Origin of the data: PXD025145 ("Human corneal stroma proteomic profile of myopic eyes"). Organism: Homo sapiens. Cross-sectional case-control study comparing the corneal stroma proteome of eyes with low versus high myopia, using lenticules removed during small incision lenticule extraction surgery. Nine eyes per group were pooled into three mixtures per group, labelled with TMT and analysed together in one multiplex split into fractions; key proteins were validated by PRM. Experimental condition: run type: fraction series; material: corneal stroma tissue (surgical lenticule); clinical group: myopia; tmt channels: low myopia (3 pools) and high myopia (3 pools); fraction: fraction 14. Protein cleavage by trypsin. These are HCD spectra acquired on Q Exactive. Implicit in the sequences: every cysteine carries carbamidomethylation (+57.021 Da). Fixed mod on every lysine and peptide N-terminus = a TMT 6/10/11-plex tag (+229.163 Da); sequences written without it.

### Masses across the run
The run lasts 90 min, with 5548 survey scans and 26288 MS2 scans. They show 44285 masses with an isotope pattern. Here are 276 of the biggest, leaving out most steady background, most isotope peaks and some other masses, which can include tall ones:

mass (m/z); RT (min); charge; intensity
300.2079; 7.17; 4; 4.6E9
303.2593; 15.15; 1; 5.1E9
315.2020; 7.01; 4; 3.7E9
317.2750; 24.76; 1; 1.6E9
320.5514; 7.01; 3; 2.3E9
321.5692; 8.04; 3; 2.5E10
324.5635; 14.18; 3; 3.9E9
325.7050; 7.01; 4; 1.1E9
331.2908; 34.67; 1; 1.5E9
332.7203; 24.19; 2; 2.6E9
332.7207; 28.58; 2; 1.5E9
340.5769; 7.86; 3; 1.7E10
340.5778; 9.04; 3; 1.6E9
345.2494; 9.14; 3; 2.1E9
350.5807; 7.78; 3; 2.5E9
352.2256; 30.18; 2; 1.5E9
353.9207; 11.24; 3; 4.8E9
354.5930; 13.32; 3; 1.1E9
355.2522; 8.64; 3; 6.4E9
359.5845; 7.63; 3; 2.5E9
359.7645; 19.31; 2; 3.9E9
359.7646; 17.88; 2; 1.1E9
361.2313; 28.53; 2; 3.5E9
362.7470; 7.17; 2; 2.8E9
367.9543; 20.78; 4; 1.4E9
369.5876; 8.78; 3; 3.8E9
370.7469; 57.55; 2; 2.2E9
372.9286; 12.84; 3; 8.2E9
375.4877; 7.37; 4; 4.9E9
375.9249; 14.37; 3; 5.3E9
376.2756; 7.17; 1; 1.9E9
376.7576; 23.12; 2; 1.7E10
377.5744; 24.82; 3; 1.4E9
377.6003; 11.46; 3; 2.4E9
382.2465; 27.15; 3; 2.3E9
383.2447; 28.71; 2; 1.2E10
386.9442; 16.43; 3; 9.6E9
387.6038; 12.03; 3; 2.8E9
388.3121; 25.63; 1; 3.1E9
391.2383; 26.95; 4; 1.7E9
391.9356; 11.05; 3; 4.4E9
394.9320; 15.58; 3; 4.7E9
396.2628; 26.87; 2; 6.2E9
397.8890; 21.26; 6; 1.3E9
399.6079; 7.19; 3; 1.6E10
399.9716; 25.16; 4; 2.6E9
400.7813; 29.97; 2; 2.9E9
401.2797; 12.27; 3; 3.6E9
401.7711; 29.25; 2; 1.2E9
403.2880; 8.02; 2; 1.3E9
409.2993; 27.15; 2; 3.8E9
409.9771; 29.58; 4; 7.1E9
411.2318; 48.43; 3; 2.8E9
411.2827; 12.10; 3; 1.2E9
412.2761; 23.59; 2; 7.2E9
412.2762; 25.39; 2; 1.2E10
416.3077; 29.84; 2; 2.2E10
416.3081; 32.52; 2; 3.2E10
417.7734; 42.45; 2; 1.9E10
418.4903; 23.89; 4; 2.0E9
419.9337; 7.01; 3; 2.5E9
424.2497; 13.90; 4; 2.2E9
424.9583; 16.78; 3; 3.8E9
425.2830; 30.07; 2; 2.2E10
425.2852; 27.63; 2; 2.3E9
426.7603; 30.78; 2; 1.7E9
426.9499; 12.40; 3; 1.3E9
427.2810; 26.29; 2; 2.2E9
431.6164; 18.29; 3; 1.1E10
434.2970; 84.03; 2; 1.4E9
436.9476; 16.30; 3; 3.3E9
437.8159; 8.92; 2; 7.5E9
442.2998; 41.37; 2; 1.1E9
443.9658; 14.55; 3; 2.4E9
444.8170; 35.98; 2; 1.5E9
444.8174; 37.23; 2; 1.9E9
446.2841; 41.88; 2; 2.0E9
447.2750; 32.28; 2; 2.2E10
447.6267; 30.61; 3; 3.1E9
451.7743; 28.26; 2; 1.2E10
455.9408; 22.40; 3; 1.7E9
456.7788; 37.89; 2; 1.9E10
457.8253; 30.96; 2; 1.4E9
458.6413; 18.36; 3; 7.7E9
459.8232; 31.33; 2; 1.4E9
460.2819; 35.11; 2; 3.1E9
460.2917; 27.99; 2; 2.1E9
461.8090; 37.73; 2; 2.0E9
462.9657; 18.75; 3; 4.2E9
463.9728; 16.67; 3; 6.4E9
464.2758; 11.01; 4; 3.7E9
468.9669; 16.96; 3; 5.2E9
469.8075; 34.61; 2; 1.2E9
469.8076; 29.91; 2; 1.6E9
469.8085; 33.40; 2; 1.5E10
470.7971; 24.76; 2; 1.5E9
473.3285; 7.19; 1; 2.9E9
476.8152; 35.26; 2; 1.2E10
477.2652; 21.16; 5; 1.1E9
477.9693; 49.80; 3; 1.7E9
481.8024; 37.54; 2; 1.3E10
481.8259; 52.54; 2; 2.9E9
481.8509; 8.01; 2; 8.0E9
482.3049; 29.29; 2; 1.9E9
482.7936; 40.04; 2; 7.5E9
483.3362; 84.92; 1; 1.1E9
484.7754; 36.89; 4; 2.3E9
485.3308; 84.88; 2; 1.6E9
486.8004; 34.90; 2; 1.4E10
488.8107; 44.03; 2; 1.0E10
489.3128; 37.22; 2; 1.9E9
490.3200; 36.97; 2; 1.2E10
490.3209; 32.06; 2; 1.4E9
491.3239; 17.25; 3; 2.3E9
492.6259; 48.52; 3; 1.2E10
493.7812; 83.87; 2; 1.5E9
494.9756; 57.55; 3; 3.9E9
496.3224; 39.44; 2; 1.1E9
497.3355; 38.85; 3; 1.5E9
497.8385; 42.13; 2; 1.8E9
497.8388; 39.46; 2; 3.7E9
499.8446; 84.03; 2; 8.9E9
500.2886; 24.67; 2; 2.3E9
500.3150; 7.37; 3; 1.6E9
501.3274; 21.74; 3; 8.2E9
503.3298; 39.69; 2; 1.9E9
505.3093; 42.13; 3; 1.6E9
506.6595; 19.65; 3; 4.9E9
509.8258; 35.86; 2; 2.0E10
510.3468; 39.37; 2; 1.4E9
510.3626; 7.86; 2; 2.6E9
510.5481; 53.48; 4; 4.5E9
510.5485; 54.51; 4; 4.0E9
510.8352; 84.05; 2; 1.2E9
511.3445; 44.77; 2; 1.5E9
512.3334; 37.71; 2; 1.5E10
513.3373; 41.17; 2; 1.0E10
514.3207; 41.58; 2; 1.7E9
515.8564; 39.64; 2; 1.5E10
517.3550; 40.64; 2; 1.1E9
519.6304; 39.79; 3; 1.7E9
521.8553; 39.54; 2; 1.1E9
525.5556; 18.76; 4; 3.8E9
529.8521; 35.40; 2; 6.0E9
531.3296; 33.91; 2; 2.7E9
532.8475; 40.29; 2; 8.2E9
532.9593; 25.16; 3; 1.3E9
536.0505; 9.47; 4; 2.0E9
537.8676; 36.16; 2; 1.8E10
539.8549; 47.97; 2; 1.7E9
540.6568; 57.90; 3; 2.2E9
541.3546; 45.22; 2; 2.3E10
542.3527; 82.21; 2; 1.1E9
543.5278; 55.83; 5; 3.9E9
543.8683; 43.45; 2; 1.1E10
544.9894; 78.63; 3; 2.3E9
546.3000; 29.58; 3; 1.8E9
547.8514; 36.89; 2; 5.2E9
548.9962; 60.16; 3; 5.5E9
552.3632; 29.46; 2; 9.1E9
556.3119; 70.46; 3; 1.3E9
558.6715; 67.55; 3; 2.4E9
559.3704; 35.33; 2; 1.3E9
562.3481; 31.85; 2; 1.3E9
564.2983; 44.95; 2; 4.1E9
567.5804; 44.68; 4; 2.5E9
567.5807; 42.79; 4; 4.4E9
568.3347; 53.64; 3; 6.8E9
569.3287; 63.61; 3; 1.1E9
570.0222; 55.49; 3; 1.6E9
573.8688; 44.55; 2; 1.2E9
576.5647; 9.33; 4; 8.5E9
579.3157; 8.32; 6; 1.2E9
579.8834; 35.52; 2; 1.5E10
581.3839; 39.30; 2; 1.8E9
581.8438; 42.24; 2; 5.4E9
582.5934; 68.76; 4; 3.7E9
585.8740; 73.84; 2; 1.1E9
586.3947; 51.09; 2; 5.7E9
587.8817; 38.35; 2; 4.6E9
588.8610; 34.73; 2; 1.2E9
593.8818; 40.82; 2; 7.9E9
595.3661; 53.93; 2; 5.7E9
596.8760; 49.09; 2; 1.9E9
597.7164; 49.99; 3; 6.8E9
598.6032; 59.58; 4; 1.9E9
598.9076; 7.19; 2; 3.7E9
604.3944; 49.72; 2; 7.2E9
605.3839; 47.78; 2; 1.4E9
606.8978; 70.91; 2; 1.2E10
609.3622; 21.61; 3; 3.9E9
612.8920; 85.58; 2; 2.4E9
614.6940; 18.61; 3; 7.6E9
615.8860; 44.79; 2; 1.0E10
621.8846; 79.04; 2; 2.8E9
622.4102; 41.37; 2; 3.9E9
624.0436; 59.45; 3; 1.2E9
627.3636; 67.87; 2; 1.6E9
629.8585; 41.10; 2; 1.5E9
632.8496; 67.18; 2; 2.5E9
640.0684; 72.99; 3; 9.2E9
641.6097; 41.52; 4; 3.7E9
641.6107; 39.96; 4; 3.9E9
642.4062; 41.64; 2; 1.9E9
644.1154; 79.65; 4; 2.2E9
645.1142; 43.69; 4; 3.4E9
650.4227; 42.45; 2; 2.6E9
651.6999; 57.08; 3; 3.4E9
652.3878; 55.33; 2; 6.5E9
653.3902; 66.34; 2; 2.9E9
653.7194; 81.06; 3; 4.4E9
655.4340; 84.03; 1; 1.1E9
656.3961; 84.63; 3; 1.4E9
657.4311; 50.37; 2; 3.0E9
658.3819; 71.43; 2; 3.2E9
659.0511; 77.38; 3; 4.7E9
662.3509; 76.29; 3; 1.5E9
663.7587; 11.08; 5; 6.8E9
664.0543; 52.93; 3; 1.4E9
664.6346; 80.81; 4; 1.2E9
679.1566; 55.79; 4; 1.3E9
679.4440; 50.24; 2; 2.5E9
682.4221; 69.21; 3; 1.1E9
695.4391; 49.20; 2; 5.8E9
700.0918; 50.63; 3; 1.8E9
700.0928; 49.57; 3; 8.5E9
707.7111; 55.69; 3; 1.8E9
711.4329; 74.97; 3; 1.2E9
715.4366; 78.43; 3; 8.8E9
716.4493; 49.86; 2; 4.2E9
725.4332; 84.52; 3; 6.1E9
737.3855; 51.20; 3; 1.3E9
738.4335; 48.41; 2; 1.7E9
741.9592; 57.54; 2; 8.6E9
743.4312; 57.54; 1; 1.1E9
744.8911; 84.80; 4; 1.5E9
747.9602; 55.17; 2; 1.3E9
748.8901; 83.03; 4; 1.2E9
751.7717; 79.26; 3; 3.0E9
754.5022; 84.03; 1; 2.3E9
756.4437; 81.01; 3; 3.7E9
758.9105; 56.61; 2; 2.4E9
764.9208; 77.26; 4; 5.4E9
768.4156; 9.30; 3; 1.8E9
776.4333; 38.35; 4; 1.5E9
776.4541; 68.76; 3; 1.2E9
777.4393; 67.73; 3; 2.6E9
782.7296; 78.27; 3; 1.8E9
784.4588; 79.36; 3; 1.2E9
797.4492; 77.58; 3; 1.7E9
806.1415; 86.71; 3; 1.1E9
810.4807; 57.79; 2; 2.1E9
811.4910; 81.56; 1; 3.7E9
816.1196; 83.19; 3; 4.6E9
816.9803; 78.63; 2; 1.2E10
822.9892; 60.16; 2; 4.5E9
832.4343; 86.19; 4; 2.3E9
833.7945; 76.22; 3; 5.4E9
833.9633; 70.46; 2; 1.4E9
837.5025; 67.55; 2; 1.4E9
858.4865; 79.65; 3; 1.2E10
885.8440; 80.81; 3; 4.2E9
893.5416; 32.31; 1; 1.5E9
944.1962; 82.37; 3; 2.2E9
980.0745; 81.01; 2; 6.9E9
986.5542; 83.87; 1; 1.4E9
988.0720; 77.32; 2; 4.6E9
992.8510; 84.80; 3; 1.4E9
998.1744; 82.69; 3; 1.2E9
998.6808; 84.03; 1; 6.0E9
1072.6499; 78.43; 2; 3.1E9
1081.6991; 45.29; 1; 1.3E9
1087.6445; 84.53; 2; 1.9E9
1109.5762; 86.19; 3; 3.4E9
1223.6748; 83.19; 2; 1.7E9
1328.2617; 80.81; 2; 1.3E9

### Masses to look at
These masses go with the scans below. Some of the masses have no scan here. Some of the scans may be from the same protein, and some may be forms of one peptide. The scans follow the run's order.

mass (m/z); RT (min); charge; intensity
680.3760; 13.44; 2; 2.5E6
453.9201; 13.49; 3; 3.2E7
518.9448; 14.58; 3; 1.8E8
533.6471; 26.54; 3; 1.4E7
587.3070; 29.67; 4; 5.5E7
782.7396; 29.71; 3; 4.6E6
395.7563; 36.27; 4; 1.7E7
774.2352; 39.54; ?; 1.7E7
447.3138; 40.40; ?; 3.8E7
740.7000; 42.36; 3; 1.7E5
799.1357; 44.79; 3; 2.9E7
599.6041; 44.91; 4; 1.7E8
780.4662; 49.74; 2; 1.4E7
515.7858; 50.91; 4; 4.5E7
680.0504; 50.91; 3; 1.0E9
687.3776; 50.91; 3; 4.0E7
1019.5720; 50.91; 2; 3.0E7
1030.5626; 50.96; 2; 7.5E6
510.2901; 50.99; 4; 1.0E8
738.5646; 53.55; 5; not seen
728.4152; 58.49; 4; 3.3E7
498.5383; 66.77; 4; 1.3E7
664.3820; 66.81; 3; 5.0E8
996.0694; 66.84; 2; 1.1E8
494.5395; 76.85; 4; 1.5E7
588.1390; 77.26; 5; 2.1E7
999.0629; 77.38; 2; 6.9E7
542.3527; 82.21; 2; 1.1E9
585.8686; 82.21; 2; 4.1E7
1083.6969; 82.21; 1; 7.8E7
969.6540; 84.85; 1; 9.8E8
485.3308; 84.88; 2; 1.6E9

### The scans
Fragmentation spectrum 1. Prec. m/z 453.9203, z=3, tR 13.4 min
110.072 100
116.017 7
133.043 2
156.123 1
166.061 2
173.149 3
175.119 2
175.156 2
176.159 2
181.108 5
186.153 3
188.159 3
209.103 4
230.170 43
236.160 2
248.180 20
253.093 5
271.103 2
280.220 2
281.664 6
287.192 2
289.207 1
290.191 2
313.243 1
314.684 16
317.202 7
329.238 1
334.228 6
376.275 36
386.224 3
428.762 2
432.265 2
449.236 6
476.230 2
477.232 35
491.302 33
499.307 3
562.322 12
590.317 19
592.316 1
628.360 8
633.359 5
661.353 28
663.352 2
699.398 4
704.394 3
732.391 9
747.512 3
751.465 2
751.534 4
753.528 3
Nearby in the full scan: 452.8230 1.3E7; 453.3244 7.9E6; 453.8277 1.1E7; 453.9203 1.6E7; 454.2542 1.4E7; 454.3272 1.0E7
Hits: {"SCIAAHDK": "very high, 99%"}
Protein: Transforming growth factor-beta-induced protein ig-h3 (TGFBI, Q15582)
Peaks accounted for: immonium H 110.072; tag ion 230.170; y1 376.275; b2 477.232; y2 491.302; b4 661.353; b3 590.317; y3++ 314.684; a3 562.322; b5 732.391; y3 628.360; b1 317.202; a2 449.236; internal HD 253.093; internal AH-CO 181.108; a4 633.359; internal AH 209.103; y4 699.398; a5 704.394; immonium C(cam) 133.043; a1 289.207

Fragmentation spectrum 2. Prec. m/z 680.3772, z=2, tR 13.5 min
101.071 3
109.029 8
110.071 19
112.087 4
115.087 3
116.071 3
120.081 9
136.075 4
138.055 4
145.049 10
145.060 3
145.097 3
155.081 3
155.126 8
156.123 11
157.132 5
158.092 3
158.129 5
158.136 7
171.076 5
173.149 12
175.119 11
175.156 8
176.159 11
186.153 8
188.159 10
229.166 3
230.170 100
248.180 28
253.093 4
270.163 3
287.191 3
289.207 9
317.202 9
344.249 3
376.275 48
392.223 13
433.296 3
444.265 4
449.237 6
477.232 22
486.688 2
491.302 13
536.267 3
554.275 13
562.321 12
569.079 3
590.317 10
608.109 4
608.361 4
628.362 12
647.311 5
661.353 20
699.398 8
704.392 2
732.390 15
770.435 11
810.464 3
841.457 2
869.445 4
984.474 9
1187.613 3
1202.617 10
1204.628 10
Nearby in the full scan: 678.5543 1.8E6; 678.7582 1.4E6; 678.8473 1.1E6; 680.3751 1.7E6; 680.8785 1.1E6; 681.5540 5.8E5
Same neutral mass as scan 1, at another charge and at about the same time. Recurring here: that scan's b2, b3, b4, b5, y1, y2, y3 and y4.
Hits: {"SCIAAHDK": "very high, 99%"}
Protein: Transforming growth factor-beta-induced protein ig-h3 (TGFBI, Q15582)
Peaks accounted for: tag ion 230.170; y1 376.275; b2 477.232; b4 661.353; immonium H 110.071; b5 732.390; y2 491.302; a3 562.321; y3 628.362; y5 770.435; b3 590.317; b7 984.474; b1 317.202; a1 289.207; y4 699.398; a2 449.237; b6 869.445; a5 704.392; a6 841.457

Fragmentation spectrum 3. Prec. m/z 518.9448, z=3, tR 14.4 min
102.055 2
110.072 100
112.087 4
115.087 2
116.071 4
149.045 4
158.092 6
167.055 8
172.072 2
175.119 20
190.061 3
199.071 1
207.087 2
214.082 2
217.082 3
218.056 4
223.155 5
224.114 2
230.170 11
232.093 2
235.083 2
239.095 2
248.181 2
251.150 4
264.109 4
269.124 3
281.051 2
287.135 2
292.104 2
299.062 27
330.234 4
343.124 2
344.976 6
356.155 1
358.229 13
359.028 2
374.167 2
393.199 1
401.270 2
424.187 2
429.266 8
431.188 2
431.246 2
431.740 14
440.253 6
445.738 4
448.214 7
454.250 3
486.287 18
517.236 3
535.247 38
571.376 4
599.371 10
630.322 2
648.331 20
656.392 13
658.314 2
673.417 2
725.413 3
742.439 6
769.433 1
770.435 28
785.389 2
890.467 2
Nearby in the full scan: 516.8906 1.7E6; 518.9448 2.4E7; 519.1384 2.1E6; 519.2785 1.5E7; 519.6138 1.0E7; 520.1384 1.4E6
Hits: {"QAGLGNHLSGSER": "very high, 99%"}
Protein: Transforming growth factor-beta-induced protein ig-h3 (TGFBI, Q15582)
Peaks accounted for: immonium H 110.072; y5 535.247; b6 770.435; y6 648.331; y1 175.119; b3 486.287; b5 656.392; b1 358.229; tag ion 230.170; b4 599.371; b2 429.266; y4 448.214; a6 742.439; y1-NH3 158.092; internal HL-CO 223.155; a1 330.234; internal HL 251.150; a4 571.376; immonium R-NH3 112.087; b7-NH3++ 445.738; b7++ 454.250; internal SE 217.082; y5-H2O 517.236; y7 785.389; immonium E 102.055; y2-NH3 287.135; b7-NH3 890.467; y6-H2O 630.322; internal SGS 232.093; y3-NH3 374.167; a2 401.270; internal GN 172.072; y4-NH3 431.188; internal SGS-H2O 214.082; y7++ 393.199; internal SE-H2O 199.071

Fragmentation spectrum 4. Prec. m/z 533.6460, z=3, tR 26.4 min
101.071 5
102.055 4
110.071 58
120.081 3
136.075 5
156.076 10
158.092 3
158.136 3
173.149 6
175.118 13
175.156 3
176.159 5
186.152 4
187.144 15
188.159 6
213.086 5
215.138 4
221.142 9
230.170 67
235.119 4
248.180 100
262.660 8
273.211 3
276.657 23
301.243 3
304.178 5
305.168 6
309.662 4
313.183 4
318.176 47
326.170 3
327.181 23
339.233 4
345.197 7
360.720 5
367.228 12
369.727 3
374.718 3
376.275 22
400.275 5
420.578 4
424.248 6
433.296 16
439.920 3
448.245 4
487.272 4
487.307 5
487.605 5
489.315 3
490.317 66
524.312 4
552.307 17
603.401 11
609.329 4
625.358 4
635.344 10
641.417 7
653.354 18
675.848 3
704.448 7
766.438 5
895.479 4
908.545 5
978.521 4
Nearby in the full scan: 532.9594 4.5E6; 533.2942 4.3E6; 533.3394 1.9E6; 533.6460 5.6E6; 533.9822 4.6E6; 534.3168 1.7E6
Hits: {"HGQTLETLGGK": "very high, 99%"}
Protein: Transforming growth factor-beta-induced protein ig-h3 (TGFBI, Q15582)
Peaks accounted for: tag ion 230.170; y3 490.317; immonium H 110.071; b4-H2O++ 318.176; b4++ 327.181; b3++ 276.657; y1 376.275; b4 653.354; b3 552.307; y2 433.296; internal TL-CO 187.144; b1 367.228; y4 603.401; b4-H2O 635.344; y5 704.448; b2 424.248; b5 766.438; immonium Q 101.071; internal TL 215.138; immonium E 102.055; b6++ 448.245; a4 625.358; y8++ 524.312; b6 895.479; a1 339.233; b7-H2O 978.521; b5-H2O++ 374.718

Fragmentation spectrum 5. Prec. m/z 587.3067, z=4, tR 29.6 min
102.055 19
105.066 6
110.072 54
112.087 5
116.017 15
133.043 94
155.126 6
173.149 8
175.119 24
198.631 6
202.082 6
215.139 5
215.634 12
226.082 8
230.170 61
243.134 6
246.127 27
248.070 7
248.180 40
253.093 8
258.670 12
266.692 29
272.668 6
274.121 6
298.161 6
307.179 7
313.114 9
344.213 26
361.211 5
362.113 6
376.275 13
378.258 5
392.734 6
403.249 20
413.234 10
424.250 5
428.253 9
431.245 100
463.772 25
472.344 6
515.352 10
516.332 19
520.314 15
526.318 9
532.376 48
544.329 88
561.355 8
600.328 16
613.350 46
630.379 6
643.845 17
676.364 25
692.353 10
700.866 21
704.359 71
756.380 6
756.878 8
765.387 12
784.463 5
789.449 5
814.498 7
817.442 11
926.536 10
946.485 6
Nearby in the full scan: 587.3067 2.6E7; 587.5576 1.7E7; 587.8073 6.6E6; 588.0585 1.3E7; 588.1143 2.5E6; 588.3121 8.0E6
Hits: {"NSLCIENSCIAAHDKR": "very high, 99%"}
Protein: Transforming growth factor-beta-induced protein ig-h3 (TGFBI, Q15582)
Peaks accounted for: b2 431.245; immonium C(cam) 133.043; b3 544.329; b4 704.359; tag ion 230.170; immonium H 110.072; y2 532.376; y2++ 266.692; internal LC-CO 246.127; b1 344.213; a4 676.364; y6++ 463.772; y1 175.119; y10++ 700.866; a2 403.249; a3 516.332; immonium E 102.055; y9++ 643.845; y8++ 600.328; y7++ 520.314; y11++ 765.387; b5 817.442; y10-NH3++ 692.353; y2-NH3 515.352; y6 926.536; b2-H2O 413.234; y5++ 428.253; b3-H2O 526.318; y11-NH3++ 756.878; internal HD 253.093; internal SC 248.070; b6 946.485; internal IE 243.134; internal NS 202.082; internal LC 274.121; internal NSC 362.113; y11-H2O++ 756.380; y4++ 392.734; y3-NH3 630.379; y4 784.463; a5 789.449; internal IE-CO 215.139; immonium R-NH3 112.087

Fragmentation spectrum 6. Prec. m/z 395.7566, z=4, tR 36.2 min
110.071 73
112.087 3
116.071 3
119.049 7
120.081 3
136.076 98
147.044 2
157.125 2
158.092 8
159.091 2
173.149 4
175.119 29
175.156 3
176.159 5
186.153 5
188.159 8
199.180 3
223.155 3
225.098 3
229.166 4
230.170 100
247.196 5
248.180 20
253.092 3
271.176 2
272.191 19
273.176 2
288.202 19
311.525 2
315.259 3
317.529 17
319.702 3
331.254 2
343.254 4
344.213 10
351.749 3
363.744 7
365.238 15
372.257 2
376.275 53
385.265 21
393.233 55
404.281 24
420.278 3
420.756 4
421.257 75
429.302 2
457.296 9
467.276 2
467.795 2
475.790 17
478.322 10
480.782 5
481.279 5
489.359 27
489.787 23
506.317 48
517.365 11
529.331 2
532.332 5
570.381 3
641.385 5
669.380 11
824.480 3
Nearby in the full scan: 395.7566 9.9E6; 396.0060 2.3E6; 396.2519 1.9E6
Hits: {"NLLRN(+0.98)HIIK": "very high, 99%"}
Protein: Transforming growth factor-beta-induced protein ig-h3 (TGFBI, Q15582)
Peaks accounted for: tag ion 230.170; b5++ 421.257; immonium H 110.071; y1 376.275; y2 489.359; b6++ 489.787; b1 344.213; b2 457.296; b4++ 363.744; b6-NH3++ 481.279; b6-H2O++ 480.782; b3 570.381; b5-NH3 824.480; immonium R-NH3 112.087; a2 429.302

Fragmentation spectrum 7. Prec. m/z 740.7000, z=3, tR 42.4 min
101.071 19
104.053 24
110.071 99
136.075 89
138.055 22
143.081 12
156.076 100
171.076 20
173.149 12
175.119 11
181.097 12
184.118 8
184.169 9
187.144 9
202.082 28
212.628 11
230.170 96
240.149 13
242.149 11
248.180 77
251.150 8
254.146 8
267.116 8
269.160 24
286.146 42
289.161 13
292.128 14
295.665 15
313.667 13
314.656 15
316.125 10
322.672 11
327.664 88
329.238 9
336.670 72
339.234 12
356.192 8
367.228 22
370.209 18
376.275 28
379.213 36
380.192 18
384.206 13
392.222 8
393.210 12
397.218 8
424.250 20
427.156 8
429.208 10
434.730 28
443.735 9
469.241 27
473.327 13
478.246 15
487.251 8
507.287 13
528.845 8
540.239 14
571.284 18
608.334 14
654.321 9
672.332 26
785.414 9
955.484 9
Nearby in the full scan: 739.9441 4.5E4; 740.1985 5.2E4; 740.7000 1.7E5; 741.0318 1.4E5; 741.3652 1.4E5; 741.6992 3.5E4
Hits: {"HGM(+15.99)TLTSMYQNSNIQIH": "high, 90%"}
Protein: Transforming growth factor-beta-induced protein ig-h3 (TGFBI, Q15582)
Peaks accounted for: y1 156.076; immonium H 110.071; tag ion 230.170; immonium Y 136.075; b4-H2O++ 327.664; b4++ 336.670; b3++ 286.146; internal NS 202.082; b6-H2O++ 434.730; b4 672.332; y2 269.160; immonium M 104.053; b1 367.228; b2 424.250; immonium Q 101.071; y3-NH3 380.192; b3 571.284; b7-H2O++ 478.246; b4-CH4SO 608.334; internal YQ 292.128; b3-CH4SO 507.287; b5-H2O++ 384.206; b5++ 393.210; a1 339.234; b2++ 212.628; internal IQ 242.149; internal NSN 316.125; internal NSNI 429.208; b7-H2O 955.484; b5 785.414; b4-H2O 654.321; b6++ 443.735; y6++ 356.192; y3 397.218; b1++ 184.118; y2-H2O 251.150; b7++ 487.251

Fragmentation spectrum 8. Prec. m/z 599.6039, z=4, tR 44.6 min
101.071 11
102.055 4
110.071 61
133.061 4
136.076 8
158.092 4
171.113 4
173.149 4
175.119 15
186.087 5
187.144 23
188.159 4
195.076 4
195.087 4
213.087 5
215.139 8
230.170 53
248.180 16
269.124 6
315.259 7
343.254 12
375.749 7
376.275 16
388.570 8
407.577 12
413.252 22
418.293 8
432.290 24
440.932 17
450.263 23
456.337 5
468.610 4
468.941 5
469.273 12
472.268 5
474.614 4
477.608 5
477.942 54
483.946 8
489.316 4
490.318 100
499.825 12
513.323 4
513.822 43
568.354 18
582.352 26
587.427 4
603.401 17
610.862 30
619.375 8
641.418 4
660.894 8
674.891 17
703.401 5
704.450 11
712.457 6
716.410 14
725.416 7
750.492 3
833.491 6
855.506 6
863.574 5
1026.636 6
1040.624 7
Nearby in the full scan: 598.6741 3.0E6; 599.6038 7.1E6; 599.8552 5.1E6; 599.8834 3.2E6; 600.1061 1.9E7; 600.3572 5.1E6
Against scan 4, this peptide measures about 796.47 Da heavier. Recurring here: scan 4's y1, y3, y4 and y5. Moved by the same mass, divided by the ion's charge: scan 4's b3++ to 674.891 (b7++ here), b4++ to 725.416 (b8++ here).
Hits: {"KYLYHGQTLETLGGK": "very high, 99%"}
Protein: Transforming growth factor-beta-induced protein ig-h3 (TGFBI, Q15582)
Peaks accounted for: y3 490.318; immonium H 110.071; tag ion 230.170; b4++ 513.822; b6++ 610.862; b5++ 582.352; b3++ 432.290; b7+++ 450.263; internal TL-CO 187.144; y4 603.401; b7++ 674.891; y1 376.275; b8-H2O++ 716.410; b6+++ 407.577; y5 704.450; immonium Q 101.071; b5+++ 388.570; immonium Y 136.076; b8+++ 483.946; internal TL 215.139; b2++ 375.749; b8++ 725.416; b4 1026.636; y6 833.491; b3 863.574; internal GQ 186.087; immonium E 102.055; b1 587.427; internal HG 195.087; internal GQ-CO 158.092; internal LG 171.113; b2 750.492

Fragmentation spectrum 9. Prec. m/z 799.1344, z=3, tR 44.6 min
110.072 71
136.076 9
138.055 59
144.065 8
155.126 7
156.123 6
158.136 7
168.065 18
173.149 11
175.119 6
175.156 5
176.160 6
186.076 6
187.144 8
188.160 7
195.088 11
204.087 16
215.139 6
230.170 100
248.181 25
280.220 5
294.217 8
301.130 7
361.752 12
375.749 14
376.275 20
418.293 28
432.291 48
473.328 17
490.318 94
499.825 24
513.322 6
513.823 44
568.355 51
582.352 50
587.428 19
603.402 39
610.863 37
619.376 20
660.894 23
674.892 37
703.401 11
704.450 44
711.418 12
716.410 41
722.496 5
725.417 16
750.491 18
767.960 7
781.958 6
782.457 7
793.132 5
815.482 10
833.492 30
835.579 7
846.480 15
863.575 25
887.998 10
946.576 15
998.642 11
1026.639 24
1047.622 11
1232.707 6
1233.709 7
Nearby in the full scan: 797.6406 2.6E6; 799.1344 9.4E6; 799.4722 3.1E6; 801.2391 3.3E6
Same neutral mass as scan 8, in a different charge state and at about the same time. Recurring here: scan 8's b6++, b7++, b8++, y1, y3, y4, y5 and y6.
Hits: {"KYLYHGQTLETLGGK": "very high, 99%"}
Protein: Transforming growth factor-beta-induced protein ig-h3 (TGFBI, Q15582)
Peaks accounted for: tag ion 230.170; y3 490.318; immonium H 110.072; b5++ 582.352; b3++ 432.291; y5 704.450; b4++ 513.823; b8-H2O++ 716.410; y4 603.402; b6++ 610.863; b7++ 674.892; y6 833.492; b3 863.575; b4 1026.639; y1 376.275; b1 587.428; b2 750.491; b8++ 725.417; b10++ 846.480; y7 946.576; b2++ 375.749; a4 998.642; y8 1047.622; internal HG 195.088; y6-H2O 815.482; b11-H2O++ 887.998; immonium Y 136.076; internal TL-CO 187.144; b1++ 294.217; b9++ isotope 782.457; a3 835.579; internal YH 301.130; y10 isotope 1233.709; y10 1232.707; b9++ 781.958; internal TL 215.139; a2 722.496; precursor-H2O+++ 793.132

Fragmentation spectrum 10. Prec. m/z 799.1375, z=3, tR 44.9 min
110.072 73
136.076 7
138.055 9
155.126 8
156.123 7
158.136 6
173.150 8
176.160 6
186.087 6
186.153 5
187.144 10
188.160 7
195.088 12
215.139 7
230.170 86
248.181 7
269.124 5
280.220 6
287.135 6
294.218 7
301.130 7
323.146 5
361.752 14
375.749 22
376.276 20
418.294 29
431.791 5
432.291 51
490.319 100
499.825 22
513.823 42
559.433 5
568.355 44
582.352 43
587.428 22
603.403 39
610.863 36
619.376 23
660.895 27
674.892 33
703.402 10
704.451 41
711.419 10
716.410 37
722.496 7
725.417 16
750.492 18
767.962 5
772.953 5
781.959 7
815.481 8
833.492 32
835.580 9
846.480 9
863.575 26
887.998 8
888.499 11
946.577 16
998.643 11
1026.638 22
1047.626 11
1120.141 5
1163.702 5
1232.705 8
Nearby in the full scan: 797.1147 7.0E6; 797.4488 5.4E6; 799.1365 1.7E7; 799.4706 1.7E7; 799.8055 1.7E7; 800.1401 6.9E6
The same neutral mass as scan 8, in a different charge state and at about the same time. Shared peaks include that scan's b6++, b7++, b8++, y1, y3, y4, y5 and y6.
Hits: {"KYLYHGQTLETLGGK": "very high, 99%"}
Protein: Transforming growth factor-beta-induced protein ig-h3 (TGFBI, Q15582)
Peaks accounted for: y3 490.319; tag ion 230.170; immonium H 110.072; b3++ 432.291; b5++ 582.352; b4++ 513.823; y5 704.451; y4 603.403; b8-H2O++ 716.410; b6++ 610.863; b7++ 674.892; y6 833.492; b3 863.575; b1 587.428; b4 1026.638; b2++ 375.749; y1 376.276; b2 750.492; y7 946.577; b8++ 725.417; internal HG 195.088; a4 998.643; y8 1047.626; b11-H2O++ isotope 888.499; internal TL-CO 187.144; b10++ 846.480; a3 835.580; y6-H2O 815.481; b11-H2O++ 887.998; y10 1232.705; internal TL 215.139; b9++ 781.959; b1++ 294.218; immonium Y 136.076; a2 722.496; internal YH 301.130; internal GQ 186.087; internal GQT 287.135; a1 559.433; b5 1163.702; b9-H2O++ 772.953; internal GQT-H2O 269.124; internal HGQ 323.146

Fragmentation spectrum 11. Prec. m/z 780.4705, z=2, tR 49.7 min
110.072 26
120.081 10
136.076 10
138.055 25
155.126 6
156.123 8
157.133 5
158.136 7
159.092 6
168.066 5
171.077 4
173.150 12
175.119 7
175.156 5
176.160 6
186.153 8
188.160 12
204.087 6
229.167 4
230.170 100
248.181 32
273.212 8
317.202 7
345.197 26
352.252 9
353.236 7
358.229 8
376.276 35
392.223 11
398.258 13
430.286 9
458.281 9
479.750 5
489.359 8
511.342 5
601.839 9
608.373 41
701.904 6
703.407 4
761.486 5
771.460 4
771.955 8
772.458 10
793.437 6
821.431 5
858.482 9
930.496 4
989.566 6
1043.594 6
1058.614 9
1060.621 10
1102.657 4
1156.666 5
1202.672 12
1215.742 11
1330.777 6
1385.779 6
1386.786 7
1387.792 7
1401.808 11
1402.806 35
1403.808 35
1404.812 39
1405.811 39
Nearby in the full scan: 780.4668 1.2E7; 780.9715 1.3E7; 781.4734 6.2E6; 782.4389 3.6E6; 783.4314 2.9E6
Hits: not identified

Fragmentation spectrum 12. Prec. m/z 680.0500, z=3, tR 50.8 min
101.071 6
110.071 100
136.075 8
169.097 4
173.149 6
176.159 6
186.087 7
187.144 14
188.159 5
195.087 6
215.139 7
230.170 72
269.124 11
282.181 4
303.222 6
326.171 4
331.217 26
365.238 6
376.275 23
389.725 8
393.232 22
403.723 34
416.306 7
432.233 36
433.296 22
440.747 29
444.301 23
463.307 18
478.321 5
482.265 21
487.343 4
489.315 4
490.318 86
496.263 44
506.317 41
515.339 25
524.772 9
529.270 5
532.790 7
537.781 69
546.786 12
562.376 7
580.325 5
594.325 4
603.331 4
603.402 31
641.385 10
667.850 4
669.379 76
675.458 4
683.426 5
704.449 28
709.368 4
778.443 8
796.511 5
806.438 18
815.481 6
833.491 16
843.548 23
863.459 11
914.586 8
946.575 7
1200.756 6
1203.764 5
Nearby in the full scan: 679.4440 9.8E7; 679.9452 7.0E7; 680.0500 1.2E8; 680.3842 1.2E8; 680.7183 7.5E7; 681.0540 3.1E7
Compared with scan 9, this peptide measures about 357.25 Da lighter. Recurring here: that scan's y1, y3, y4, y5, y6 and y7. Moved by the same mass, divided by the ion's charge: that scan's b2 to 393.232 (b1 here), b3 to 506.317 (b2 here), b4 to 669.379 (b3 here), b5++ to 403.723 (b4++ here), b6++ to 432.233 (b5++ here).
Hits: {"YLYHGQTLETLGGK": "very high, 99%"}
Protein: Transforming growth factor-beta-induced protein ig-h3 (TGFBI, Q15582)
Peaks accounted for: immonium H 110.071; y3 490.318; b3 669.379; tag ion 230.170; b7-H2O++ 537.781; b6++ 496.263; b2 506.317; b5++ 432.233; b4++ 403.723; y4 603.402; y5 704.449; y1 376.275; b1 393.232; y2 433.296; b4 806.438; y6 833.491; internal TL-CO 187.144; b7++ 546.786; b5 863.459; a3 641.385; immonium Y 136.075; a4 778.443; internal GQ 186.087; internal TL 215.139; y7 946.575; y6-H2O 815.481; immonium Q 101.071; a1 365.238; internal HG 195.087; a2 478.321; b8-H2O++ 594.325; b10-H2O++ 709.368; b9++ 667.850; b8++ 603.331

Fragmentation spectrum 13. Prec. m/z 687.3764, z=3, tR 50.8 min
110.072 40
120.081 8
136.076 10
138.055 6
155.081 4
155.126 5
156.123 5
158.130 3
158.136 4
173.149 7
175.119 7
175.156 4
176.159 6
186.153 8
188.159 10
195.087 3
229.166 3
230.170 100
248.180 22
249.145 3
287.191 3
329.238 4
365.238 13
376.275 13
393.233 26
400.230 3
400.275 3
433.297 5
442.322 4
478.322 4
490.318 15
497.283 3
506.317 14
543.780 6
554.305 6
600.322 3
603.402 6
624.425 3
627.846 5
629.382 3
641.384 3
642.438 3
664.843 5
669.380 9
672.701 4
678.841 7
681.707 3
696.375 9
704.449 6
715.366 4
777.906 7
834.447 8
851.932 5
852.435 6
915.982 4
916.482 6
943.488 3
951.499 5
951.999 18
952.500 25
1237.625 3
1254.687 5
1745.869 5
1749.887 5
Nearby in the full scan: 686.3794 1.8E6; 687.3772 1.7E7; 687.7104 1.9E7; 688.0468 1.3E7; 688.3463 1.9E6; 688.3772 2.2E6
Compared with scan 12, this peptide measures about 21.98 Da heavier. Recurring here: that scan's b1, b2, b3, y1, y2, y3, y4 and y5. Shifted by that mass, divided by the ion's charge: that scan's b9++ to 678.841.
Hits: {"YLYHGQTLETLGGK, carrying a sodium ion in place of a proton (+21.982 Da) at an undetermined site": "high, 90%"}
Protein: Transforming growth factor-beta-induced protein ig-h3 (TGFBI, Q15582)
Peaks accounted for: tag ion 230.170; immonium H 110.072; b1 393.233; y3 490.318; b2 506.317; y1 376.275; a1 365.238; immonium Y 136.076; y11++ 696.375; b3 669.380; y13++ 834.447; y12++ 777.906; b9++ 678.841; y5 704.449; y4 603.402; y10 1254.687; y2 433.297; y10++ 627.846; a2 478.322; a3 641.384; precursor-NH3+++ 681.707

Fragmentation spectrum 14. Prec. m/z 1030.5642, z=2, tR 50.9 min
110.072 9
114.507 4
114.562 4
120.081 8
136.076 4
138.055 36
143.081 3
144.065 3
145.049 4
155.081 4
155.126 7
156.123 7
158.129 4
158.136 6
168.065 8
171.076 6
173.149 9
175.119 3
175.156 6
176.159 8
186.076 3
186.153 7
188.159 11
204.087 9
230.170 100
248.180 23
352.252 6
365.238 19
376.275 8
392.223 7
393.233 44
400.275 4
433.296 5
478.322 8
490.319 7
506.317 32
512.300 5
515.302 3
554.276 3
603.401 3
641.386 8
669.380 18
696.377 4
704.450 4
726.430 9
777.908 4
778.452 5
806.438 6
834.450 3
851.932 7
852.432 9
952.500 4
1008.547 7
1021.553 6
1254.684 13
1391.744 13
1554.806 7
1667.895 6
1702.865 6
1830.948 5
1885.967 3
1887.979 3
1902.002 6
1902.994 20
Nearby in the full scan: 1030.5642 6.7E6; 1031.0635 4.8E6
The same neutral mass as scan 13, at another charge and at about the same time. Shared peaks include that scan's y2, y3, y4, y5, y10, y11++, y12++ and y13++.
Hits: {"YLYHGQTLETLGGK plus a sodium ion in place of a proton (+21.982 Da), site not determined": "high, 90%"}
Protein: Transforming growth factor-beta-induced protein ig-h3 (TGFBI, Q15582)
Peaks accounted for: tag ion 230.170; b1 393.233; b2 506.317; a1 365.238; b3 669.380; y11 1391.744; y10 1254.684; immonium H 110.072; a3 641.386; y1 376.275; a2 478.322; y12 1554.806; y3 490.319; b4 806.438; y13 1667.895; precursor-H2O++ 1021.553; y2 433.296; y12++ 777.908; y11++ 696.377; y5 704.450; immonium Y 136.076; y13++ 834.450; y4 603.401

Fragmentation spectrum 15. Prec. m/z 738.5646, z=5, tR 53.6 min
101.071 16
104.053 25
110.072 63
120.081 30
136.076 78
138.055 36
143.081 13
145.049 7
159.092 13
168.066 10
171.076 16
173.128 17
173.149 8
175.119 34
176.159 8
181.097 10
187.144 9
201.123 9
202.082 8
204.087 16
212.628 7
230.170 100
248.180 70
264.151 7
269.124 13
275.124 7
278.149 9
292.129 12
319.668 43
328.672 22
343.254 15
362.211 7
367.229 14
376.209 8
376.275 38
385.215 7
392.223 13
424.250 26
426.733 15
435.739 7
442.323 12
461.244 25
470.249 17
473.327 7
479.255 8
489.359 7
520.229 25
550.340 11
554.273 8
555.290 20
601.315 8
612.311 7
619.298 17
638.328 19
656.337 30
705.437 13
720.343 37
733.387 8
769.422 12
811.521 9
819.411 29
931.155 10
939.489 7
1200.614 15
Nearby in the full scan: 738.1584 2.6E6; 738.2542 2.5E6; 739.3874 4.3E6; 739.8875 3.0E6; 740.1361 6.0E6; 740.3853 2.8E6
Hits: {"HGMTLTSMYQN(+0.98)SNIQIHHYPNGIVTVNCAR as its M+2 isotope": "very low, 30%", "HGMTLTSMYQNSN(+0.98)IQIHHYPNGIVTVNCAR as its M+2 isotope": "very low, 25%", "HGMTLTSMYQNSNIQIHHYPNGIVTVNCAR as its M+3 isotope": "very low, 15%", "HGMTLTSMYQNSNIQ(+0.98)IHHYPNGIVTVNCAR as its M+2 isotope": "very low, 10%"}
Protein: Transforming growth factor-beta-induced protein ig-h3 (TGFBI, Q15582), if the peptide is right
Peaks accounted for, taking the likeliest candidate: tag ion 230.170; immonium Y 136.076; immonium H 110.072; b4-H2O++ 319.668; y6 720.343; y1 175.119; b4 656.337; y7 819.411; b2 424.250; immonium M 104.053; y4 520.229; b4++ 328.672; b3 555.290; b4-H2O 638.328; b7-H2O++ 470.249; y5 619.298; internal VT-CO 173.128; immonium Q 101.071; b6-H2O++ 426.733; y11 1200.614; b1 367.229; internal PNG 269.124; internal YQ 292.129; b5 769.422; b3++ 278.149; internal VT 201.123; b5-H2O++ 376.209; b7++ 479.255; internal SN 202.082; b5++ 385.215; b6++ 435.739; b7-H2O 939.489; b2++ 212.628; internal HH 275.124

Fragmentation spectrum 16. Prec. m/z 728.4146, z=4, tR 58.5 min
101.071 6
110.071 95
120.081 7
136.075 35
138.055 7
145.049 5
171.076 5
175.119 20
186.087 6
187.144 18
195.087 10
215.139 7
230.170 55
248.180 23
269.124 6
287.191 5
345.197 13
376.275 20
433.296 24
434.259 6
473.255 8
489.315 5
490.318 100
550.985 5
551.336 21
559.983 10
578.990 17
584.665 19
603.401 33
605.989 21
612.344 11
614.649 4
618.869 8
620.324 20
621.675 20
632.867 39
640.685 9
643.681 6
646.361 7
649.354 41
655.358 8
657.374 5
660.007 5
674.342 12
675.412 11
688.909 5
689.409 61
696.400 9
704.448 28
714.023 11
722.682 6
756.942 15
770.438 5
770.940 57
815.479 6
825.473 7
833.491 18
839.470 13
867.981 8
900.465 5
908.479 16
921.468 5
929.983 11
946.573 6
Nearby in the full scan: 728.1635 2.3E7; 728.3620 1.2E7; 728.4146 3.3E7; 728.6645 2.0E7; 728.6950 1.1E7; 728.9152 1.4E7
Hits: {"DQLASKYLYHGQTLETLGGK as its M+1 isotope": "very high, 99%"}
Protein: Transforming growth factor-beta-induced protein ig-h3 (TGFBI, Q15582)
Peaks accounted for: y3 490.318; immonium H 110.071; b8++ 689.409; b9++ 770.940; tag ion 230.170; b7++ 632.867; immonium Y 136.075; y4 603.401; y5 704.448; y2 433.296; b6++ 551.336; y1 376.275; b12+++ 621.675; y6 833.491; internal TL-CO 187.144; b11+++ 578.990; b1 345.197; b10++ 839.470; b10+++ 559.983; internal HG 195.087; b13+++ 655.358; b2 473.255; b11++ 867.981; internal TL 215.139; immonium Q 101.071; y7 946.573; y6-H2O 815.479; internal GQ 186.087; b4 657.374

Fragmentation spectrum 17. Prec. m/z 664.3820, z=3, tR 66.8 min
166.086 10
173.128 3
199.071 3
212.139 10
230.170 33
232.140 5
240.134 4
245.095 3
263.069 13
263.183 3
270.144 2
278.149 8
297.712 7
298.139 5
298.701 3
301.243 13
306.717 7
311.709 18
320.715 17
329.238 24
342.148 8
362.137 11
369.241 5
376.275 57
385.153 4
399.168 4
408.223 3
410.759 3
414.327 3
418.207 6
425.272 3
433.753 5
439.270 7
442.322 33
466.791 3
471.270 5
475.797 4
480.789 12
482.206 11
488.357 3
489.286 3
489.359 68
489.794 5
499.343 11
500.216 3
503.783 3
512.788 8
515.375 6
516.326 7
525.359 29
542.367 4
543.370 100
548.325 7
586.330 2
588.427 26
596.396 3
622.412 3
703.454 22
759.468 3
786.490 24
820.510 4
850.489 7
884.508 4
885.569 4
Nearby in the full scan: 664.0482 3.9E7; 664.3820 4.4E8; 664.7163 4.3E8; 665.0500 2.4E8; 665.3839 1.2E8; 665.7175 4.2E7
Hits: {"VLTPPM(+15.99)GTVM(+15.99)DVLK": "very high, 99%"}
Protein: Transforming growth factor-beta-induced protein ig-h3 (TGFBI, Q15582)
Peaks accounted for: b3 543.370; y2 489.359; y1 376.275; tag ion 230.170; b2 442.322; b3-H2O 525.359; y3 588.427; y5-CH4SO 786.490; b1 329.238; y4 703.454; internal M(+15.99)D 263.069; a1 301.243; internal VM(+15.99)D 362.137; internal PPM(+15.99) 342.148; y5 850.489; a3 515.375; b6 884.508; internal PPM(+15.99)G 399.168; b6-CH4SO 820.510; a2 414.327; internal PM(+15.99) 245.095; b4-H2O 622.412; internal PPM(+15.99)GT 500.216

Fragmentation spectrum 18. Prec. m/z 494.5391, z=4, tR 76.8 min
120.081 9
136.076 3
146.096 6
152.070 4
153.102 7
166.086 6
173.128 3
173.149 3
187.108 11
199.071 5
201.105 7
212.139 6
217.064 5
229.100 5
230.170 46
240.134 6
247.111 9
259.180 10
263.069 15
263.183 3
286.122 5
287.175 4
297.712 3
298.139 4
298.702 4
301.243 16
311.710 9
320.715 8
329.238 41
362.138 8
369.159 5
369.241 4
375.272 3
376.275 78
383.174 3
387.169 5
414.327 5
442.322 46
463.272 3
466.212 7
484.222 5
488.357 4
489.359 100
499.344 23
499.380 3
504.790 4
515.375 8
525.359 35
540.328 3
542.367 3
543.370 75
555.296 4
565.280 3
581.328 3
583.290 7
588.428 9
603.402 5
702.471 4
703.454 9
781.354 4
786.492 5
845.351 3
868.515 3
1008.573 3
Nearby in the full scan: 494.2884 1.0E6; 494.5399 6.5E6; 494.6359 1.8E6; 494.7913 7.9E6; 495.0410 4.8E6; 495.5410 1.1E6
Compared with scan 17, the neutral mass is about 16.00 Da lighter. The peaks in common include scan 17's b1, b2, b3, y1, y2, y3 and y4. Shifted by that mass: scan 17's b6 to 868.515.
Hits: {"VLTPPMGTVM(+15.99)DVLK": "very high, 99%"}
Protein: Transforming growth factor-beta-induced protein ig-h3 (TGFBI, Q15582)
Peaks accounted for: y2 489.359; y1 376.275; b3 543.370; b2 442.322; tag ion 230.170; b1 329.238; b3-H2O 525.359; a1 301.243; internal M(+15.99)D 263.069; y3 588.428; internal VM(+15.99) 247.111; y4 703.454; internal VM(+15.99)D 362.138; a3 515.375; internal PM-CO 201.105; internal PPMGTV 583.290; internal PMGT 387.169; internal PM 229.100; internal PPMGT 484.222; internal PMG 286.122; y5-CH4SO 786.492; a2 414.327; internal PPMG 383.174; b8-H2O 1008.573; b6 868.515

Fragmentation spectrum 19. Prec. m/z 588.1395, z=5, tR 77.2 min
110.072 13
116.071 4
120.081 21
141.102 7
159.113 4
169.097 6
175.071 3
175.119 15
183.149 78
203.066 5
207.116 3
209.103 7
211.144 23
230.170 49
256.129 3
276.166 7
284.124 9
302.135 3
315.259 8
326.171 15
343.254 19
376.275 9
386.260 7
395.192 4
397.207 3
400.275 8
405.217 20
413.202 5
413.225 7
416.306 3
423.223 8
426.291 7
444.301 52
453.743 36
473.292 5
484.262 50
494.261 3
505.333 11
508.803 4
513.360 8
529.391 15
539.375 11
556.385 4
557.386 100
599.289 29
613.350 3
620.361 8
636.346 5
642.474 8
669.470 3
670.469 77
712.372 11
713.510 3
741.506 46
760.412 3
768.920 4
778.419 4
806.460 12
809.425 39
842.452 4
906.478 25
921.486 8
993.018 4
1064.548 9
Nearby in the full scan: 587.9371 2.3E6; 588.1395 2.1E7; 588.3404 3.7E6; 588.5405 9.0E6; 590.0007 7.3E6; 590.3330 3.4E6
Hits: {"LTLLAPLN(+0.98)SVFKDGTPPIDAHTR as its M+1 isotope": "high, 90%"}
Protein: Transforming growth factor-beta-induced protein ig-h3 (TGFBI, Q15582)
Peaks accounted for: b3 557.386; internal PL-CO 183.149; b4 670.469; b2 444.301; y4 484.262; tag ion 230.170; b5 741.506; y7 809.425; y8++ 453.743; y5 599.289; y8 906.478; internal PL 211.144; immonium F 120.081; y7++ 405.217; b1 343.254; y1 175.119; internal PLN(+0.98) 326.171; a3 529.391; immonium H 110.072; b3-H2O 539.375; internal FK 505.333; y6 712.372; internal N(+0.98)SV-H2O 284.124; y10 1064.548; a1 315.259; internal PPID 423.223; internal FKD 620.361; a4 642.474; b2-H2O 426.291; y2 276.166; y3 413.225; internal AH 209.103; internal AP-CO 141.102; internal AP 169.097; internal N(+0.98)S 203.066; internal KD 473.292; internal PLN(+0.98)S 413.202; y12++ 768.920; y13++ 842.452; y16++ 993.018; internal GTP 256.129; a5 713.510; y3++ 207.116; a2 416.306; y12-NH3++ 760.412; internal PPIDA 494.261; internal N(+0.98)SV 302.135; internal APLN(+0.98) 397.207; internal N(+0.98)S-CO 175.071

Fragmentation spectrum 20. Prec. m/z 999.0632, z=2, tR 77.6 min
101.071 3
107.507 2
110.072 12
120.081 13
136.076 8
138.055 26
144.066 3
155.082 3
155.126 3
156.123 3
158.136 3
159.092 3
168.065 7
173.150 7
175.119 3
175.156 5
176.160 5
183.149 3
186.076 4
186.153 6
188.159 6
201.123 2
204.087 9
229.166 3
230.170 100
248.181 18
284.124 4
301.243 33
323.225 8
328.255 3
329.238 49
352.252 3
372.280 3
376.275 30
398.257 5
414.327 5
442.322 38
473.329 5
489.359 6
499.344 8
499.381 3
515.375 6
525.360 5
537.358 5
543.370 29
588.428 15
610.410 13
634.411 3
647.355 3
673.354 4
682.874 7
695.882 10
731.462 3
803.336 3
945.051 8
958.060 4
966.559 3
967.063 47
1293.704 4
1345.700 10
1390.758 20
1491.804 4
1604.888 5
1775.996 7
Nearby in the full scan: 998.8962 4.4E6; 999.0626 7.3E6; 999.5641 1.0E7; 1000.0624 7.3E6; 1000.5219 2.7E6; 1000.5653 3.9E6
Hits: {"VLTPPM(+15.99)GTVMDVLK and a sodium ion in place of a proton (+21.982 Da), position not fixed by the fragments": "very low, 20%", "VLTPPMGTVM(+15.99)DVLK and a sodium ion in place of a proton (+21.982 Da), position not fixed by the fragments": "very low, 15%"}
Protein: Transforming growth factor-beta-induced protein ig-h3 (TGFBI, Q15582), if the peptide is right
Peaks accounted for, taking the likeliest candidate: tag ion 230.170; b1 329.238; precursor-CH4SO++ 967.063; b2 442.322; a1 301.243; y1 376.275; b3 543.370; y11-CH4SO 1390.758; y3 588.428; b11-CH4SO 1345.700; y2 489.359; a3 515.375; b3-H2O 525.360; y13-CH4SO 1604.888; a2 414.327; y12-CH4SO 1491.804; y10-CH4SO 1293.704

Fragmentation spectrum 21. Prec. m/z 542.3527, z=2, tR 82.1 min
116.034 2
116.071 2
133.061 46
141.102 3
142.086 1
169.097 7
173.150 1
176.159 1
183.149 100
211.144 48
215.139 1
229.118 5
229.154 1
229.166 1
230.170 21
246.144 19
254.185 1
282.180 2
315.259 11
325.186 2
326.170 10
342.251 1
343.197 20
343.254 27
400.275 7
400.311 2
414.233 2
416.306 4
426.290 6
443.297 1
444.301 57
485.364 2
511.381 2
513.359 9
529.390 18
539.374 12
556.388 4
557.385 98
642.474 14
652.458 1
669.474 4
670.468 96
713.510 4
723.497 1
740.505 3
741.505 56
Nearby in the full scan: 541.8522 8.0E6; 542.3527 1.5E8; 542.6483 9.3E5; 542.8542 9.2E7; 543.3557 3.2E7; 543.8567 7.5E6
Hits: {"LTLLAPLN": "very high, 99%"}
Protein: Transforming growth factor-beta-induced protein ig-h3 (TGFBI, Q15582)
Peaks accounted for: internal PL-CO 183.149; b3 557.385; b4 670.468; b2 444.301; b5 741.505; internal PL 211.144; y1 133.061; b1 343.254; tag ion 230.170; y3 343.197; y2 246.144; a3 529.390; a4 642.474; b3-H2O 539.374; a1 315.259; y3-NH3 326.170; internal AP 169.097; b2-H2O 426.290; y2-NH3 229.118; a2 416.306; a5 713.510; internal AP-CO 141.102; y1-NH3 116.034; y3-H2O 325.186; internal LAP 282.180; y4 414.233; b5-H2O 723.497; b4-H2O 652.458; internal TL 215.139

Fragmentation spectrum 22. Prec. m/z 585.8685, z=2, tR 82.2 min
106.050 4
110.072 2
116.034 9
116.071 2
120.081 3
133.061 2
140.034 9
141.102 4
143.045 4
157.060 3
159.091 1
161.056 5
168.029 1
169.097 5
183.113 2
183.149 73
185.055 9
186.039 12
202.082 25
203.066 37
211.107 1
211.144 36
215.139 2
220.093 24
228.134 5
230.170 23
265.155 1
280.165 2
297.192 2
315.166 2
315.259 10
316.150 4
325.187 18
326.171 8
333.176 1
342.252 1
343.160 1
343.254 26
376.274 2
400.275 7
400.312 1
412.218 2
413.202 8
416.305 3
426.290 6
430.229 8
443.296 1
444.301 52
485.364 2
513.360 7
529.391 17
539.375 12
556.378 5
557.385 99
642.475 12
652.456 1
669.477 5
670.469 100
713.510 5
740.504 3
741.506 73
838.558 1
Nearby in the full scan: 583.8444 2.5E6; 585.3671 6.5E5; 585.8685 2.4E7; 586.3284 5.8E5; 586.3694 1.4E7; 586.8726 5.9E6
Compared with scan 21, the neutral mass is about 87.03 Da heavier. The two peak together, so the shorter may have broken off the longer in the ion source. The peaks in common include that scan's b1, b2, b3, b4 and b5. Shifted by that mass: scan 21's y1 to 220.093 (y2 here), y2 to 333.176 (y3 here), y3 to 430.229 (y4 here).
Hits: {"LTLLAPLNS": "very high, 99%"}
Protein: Transforming growth factor-beta-induced protein ig-h3 (TGFBI, Q15582)
Peaks accounted for: b4 670.469; b3 557.385; b5 741.506; internal PL-CO 183.149; b2 444.301; y2-NH3 203.066; internal PL 211.144; b1 343.254; y2-H2O 202.082; y2 220.093; tag ion 230.170; internal PLN 325.187; a3 529.391; b3-H2O 539.375; a4 642.475; a1 315.259; y4 430.229; y4-NH3 413.202; b2-H2O 426.290; internal LN 228.134; internal AP 169.097; a5 713.510; y1 106.050; y3-NH3 316.150; internal AP-CO 141.102; a2 416.305; y4-H2O 412.218; y3-H2O 315.166; internal TL 215.139; y3 333.176; b6 838.558; b4-H2O 652.456

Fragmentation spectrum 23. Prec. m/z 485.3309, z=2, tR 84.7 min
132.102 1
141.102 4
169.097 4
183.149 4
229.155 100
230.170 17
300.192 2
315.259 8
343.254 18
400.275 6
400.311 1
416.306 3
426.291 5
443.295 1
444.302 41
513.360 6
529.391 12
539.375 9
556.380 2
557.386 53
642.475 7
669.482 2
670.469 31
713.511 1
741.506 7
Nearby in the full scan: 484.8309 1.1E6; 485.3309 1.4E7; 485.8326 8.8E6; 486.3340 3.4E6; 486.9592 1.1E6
Compared with scan 21, the neutral mass is about 114.04 Da lighter. Shared peaks include scan 21's b1, b2, b3, b4 and b5. Moved by the same mass: scan 21's y2 to 132.102 (y1 here), y3 to 229.155 (y2 here), y4 to 300.192 (y3 here).
Hits: {"LTLLAPL": "very high, 99%"}
Protein: Transforming growth factor-beta-induced protein ig-h3 (TGFBI, Q15582) (or a close relative)
Peaks accounted for: y2 229.155; b3 557.386; b2 444.302; b4 670.469; b1 343.254; tag ion 230.170; a3 529.391; b3-H2O 539.375; a1 315.259; b5 741.506; a4 642.475; b2-H2O 426.291; internal AP-CO 141.102; internal AP 169.097; a2 416.306; y3 300.192; a5 713.511; y1 132.102

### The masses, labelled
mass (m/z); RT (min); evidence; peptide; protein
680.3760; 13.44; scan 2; SCIAAHDK; TGFBI
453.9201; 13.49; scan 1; SCIAAHDK; TGFBI
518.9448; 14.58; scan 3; QAGLGNHLSGSER; TGFBI
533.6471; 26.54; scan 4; HGQTLETLGGK; TGFBI
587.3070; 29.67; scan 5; NSLCIENSCIAAHDKR; TGFBI
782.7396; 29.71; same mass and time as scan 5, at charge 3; NSLCIENSCIAAHDKR; TGFBI
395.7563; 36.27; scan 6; NLLRN(+0.98)HIIK; TGFBI
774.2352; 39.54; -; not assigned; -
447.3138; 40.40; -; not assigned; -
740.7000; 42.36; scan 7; HGM(+15.99)TLTSMYQNSNIQIH; TGFBI
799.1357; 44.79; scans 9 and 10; KYLYHGQTLETLGGK; TGFBI
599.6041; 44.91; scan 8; KYLYHGQTLETLGGK; TGFBI
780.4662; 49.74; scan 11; not assigned; -
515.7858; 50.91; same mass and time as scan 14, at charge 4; YLYHGQTLETLGGK with a sodium ion in place of a proton (+21.982 Da); the site is not settled; TGFBI
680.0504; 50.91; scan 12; YLYHGQTLETLGGK; TGFBI
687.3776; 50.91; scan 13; YLYHGQTLETLGGK, carrying a sodium ion in place of a proton (+21.982 Da) at an undetermined site; TGFBI
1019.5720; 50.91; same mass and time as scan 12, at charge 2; YLYHGQTLETLGGK; TGFBI
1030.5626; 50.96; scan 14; YLYHGQTLETLGGK plus a sodium ion in place of a proton (+21.982 Da), site not determined; TGFBI
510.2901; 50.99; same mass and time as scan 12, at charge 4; YLYHGQTLETLGGK; TGFBI
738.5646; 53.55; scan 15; HGMTLTSMYQN(+0.98)SNIQIHHYPNGIVTVNCAR as its M+2 isotope (only a guess); TGFBI, if the peptide is right
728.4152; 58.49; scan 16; DQLASKYLYHGQTLETLGGK as its M+1 isotope; TGFBI
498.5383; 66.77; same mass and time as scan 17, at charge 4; VLTPPM(+15.99)GTVM(+15.99)DVLK; TGFBI
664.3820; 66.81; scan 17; VLTPPM(+15.99)GTVM(+15.99)DVLK; TGFBI
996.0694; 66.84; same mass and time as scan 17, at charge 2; VLTPPM(+15.99)GTVM(+15.99)DVLK; TGFBI
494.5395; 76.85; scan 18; VLTPPMGTVM(+15.99)DVLK; TGFBI
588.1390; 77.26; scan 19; LTLLAPLN(+0.98)SVFKDGTPPIDAHTR as its M+1 isotope; TGFBI
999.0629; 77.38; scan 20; VLTPPM(+15.99)GTVMDVLK plus a sodium ion in place of a proton (+21.982 Da), site not determined (only a guess); TGFBI, if the peptide is right
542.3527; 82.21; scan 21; LTLLAPLN; TGFBI
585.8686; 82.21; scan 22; LTLLAPLNS; TGFBI
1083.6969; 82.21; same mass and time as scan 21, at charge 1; LTLLAPLN; TGFBI
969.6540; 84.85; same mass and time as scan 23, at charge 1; LTLLAPL; TGFBI (or a close relative)
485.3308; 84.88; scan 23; LTLLAPL; TGFBI (or a close relative)

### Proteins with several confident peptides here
- Scans 1, 2, 3, 4, 5, 6, 7, 8, 9, 10, 12, 13, 14, 16, 17, 18, 19, 21, 22 and 23: 14 peptides of Transforming growth factor-beta-induced protein ig-h3 (TGFBI, Q15582). These scans cover residues 187-203, 397-461, 470-485 and 497-510 of its 683 residues. 1 of the peptides could also come from a close relative. Scans 15 and 20 may belong here too.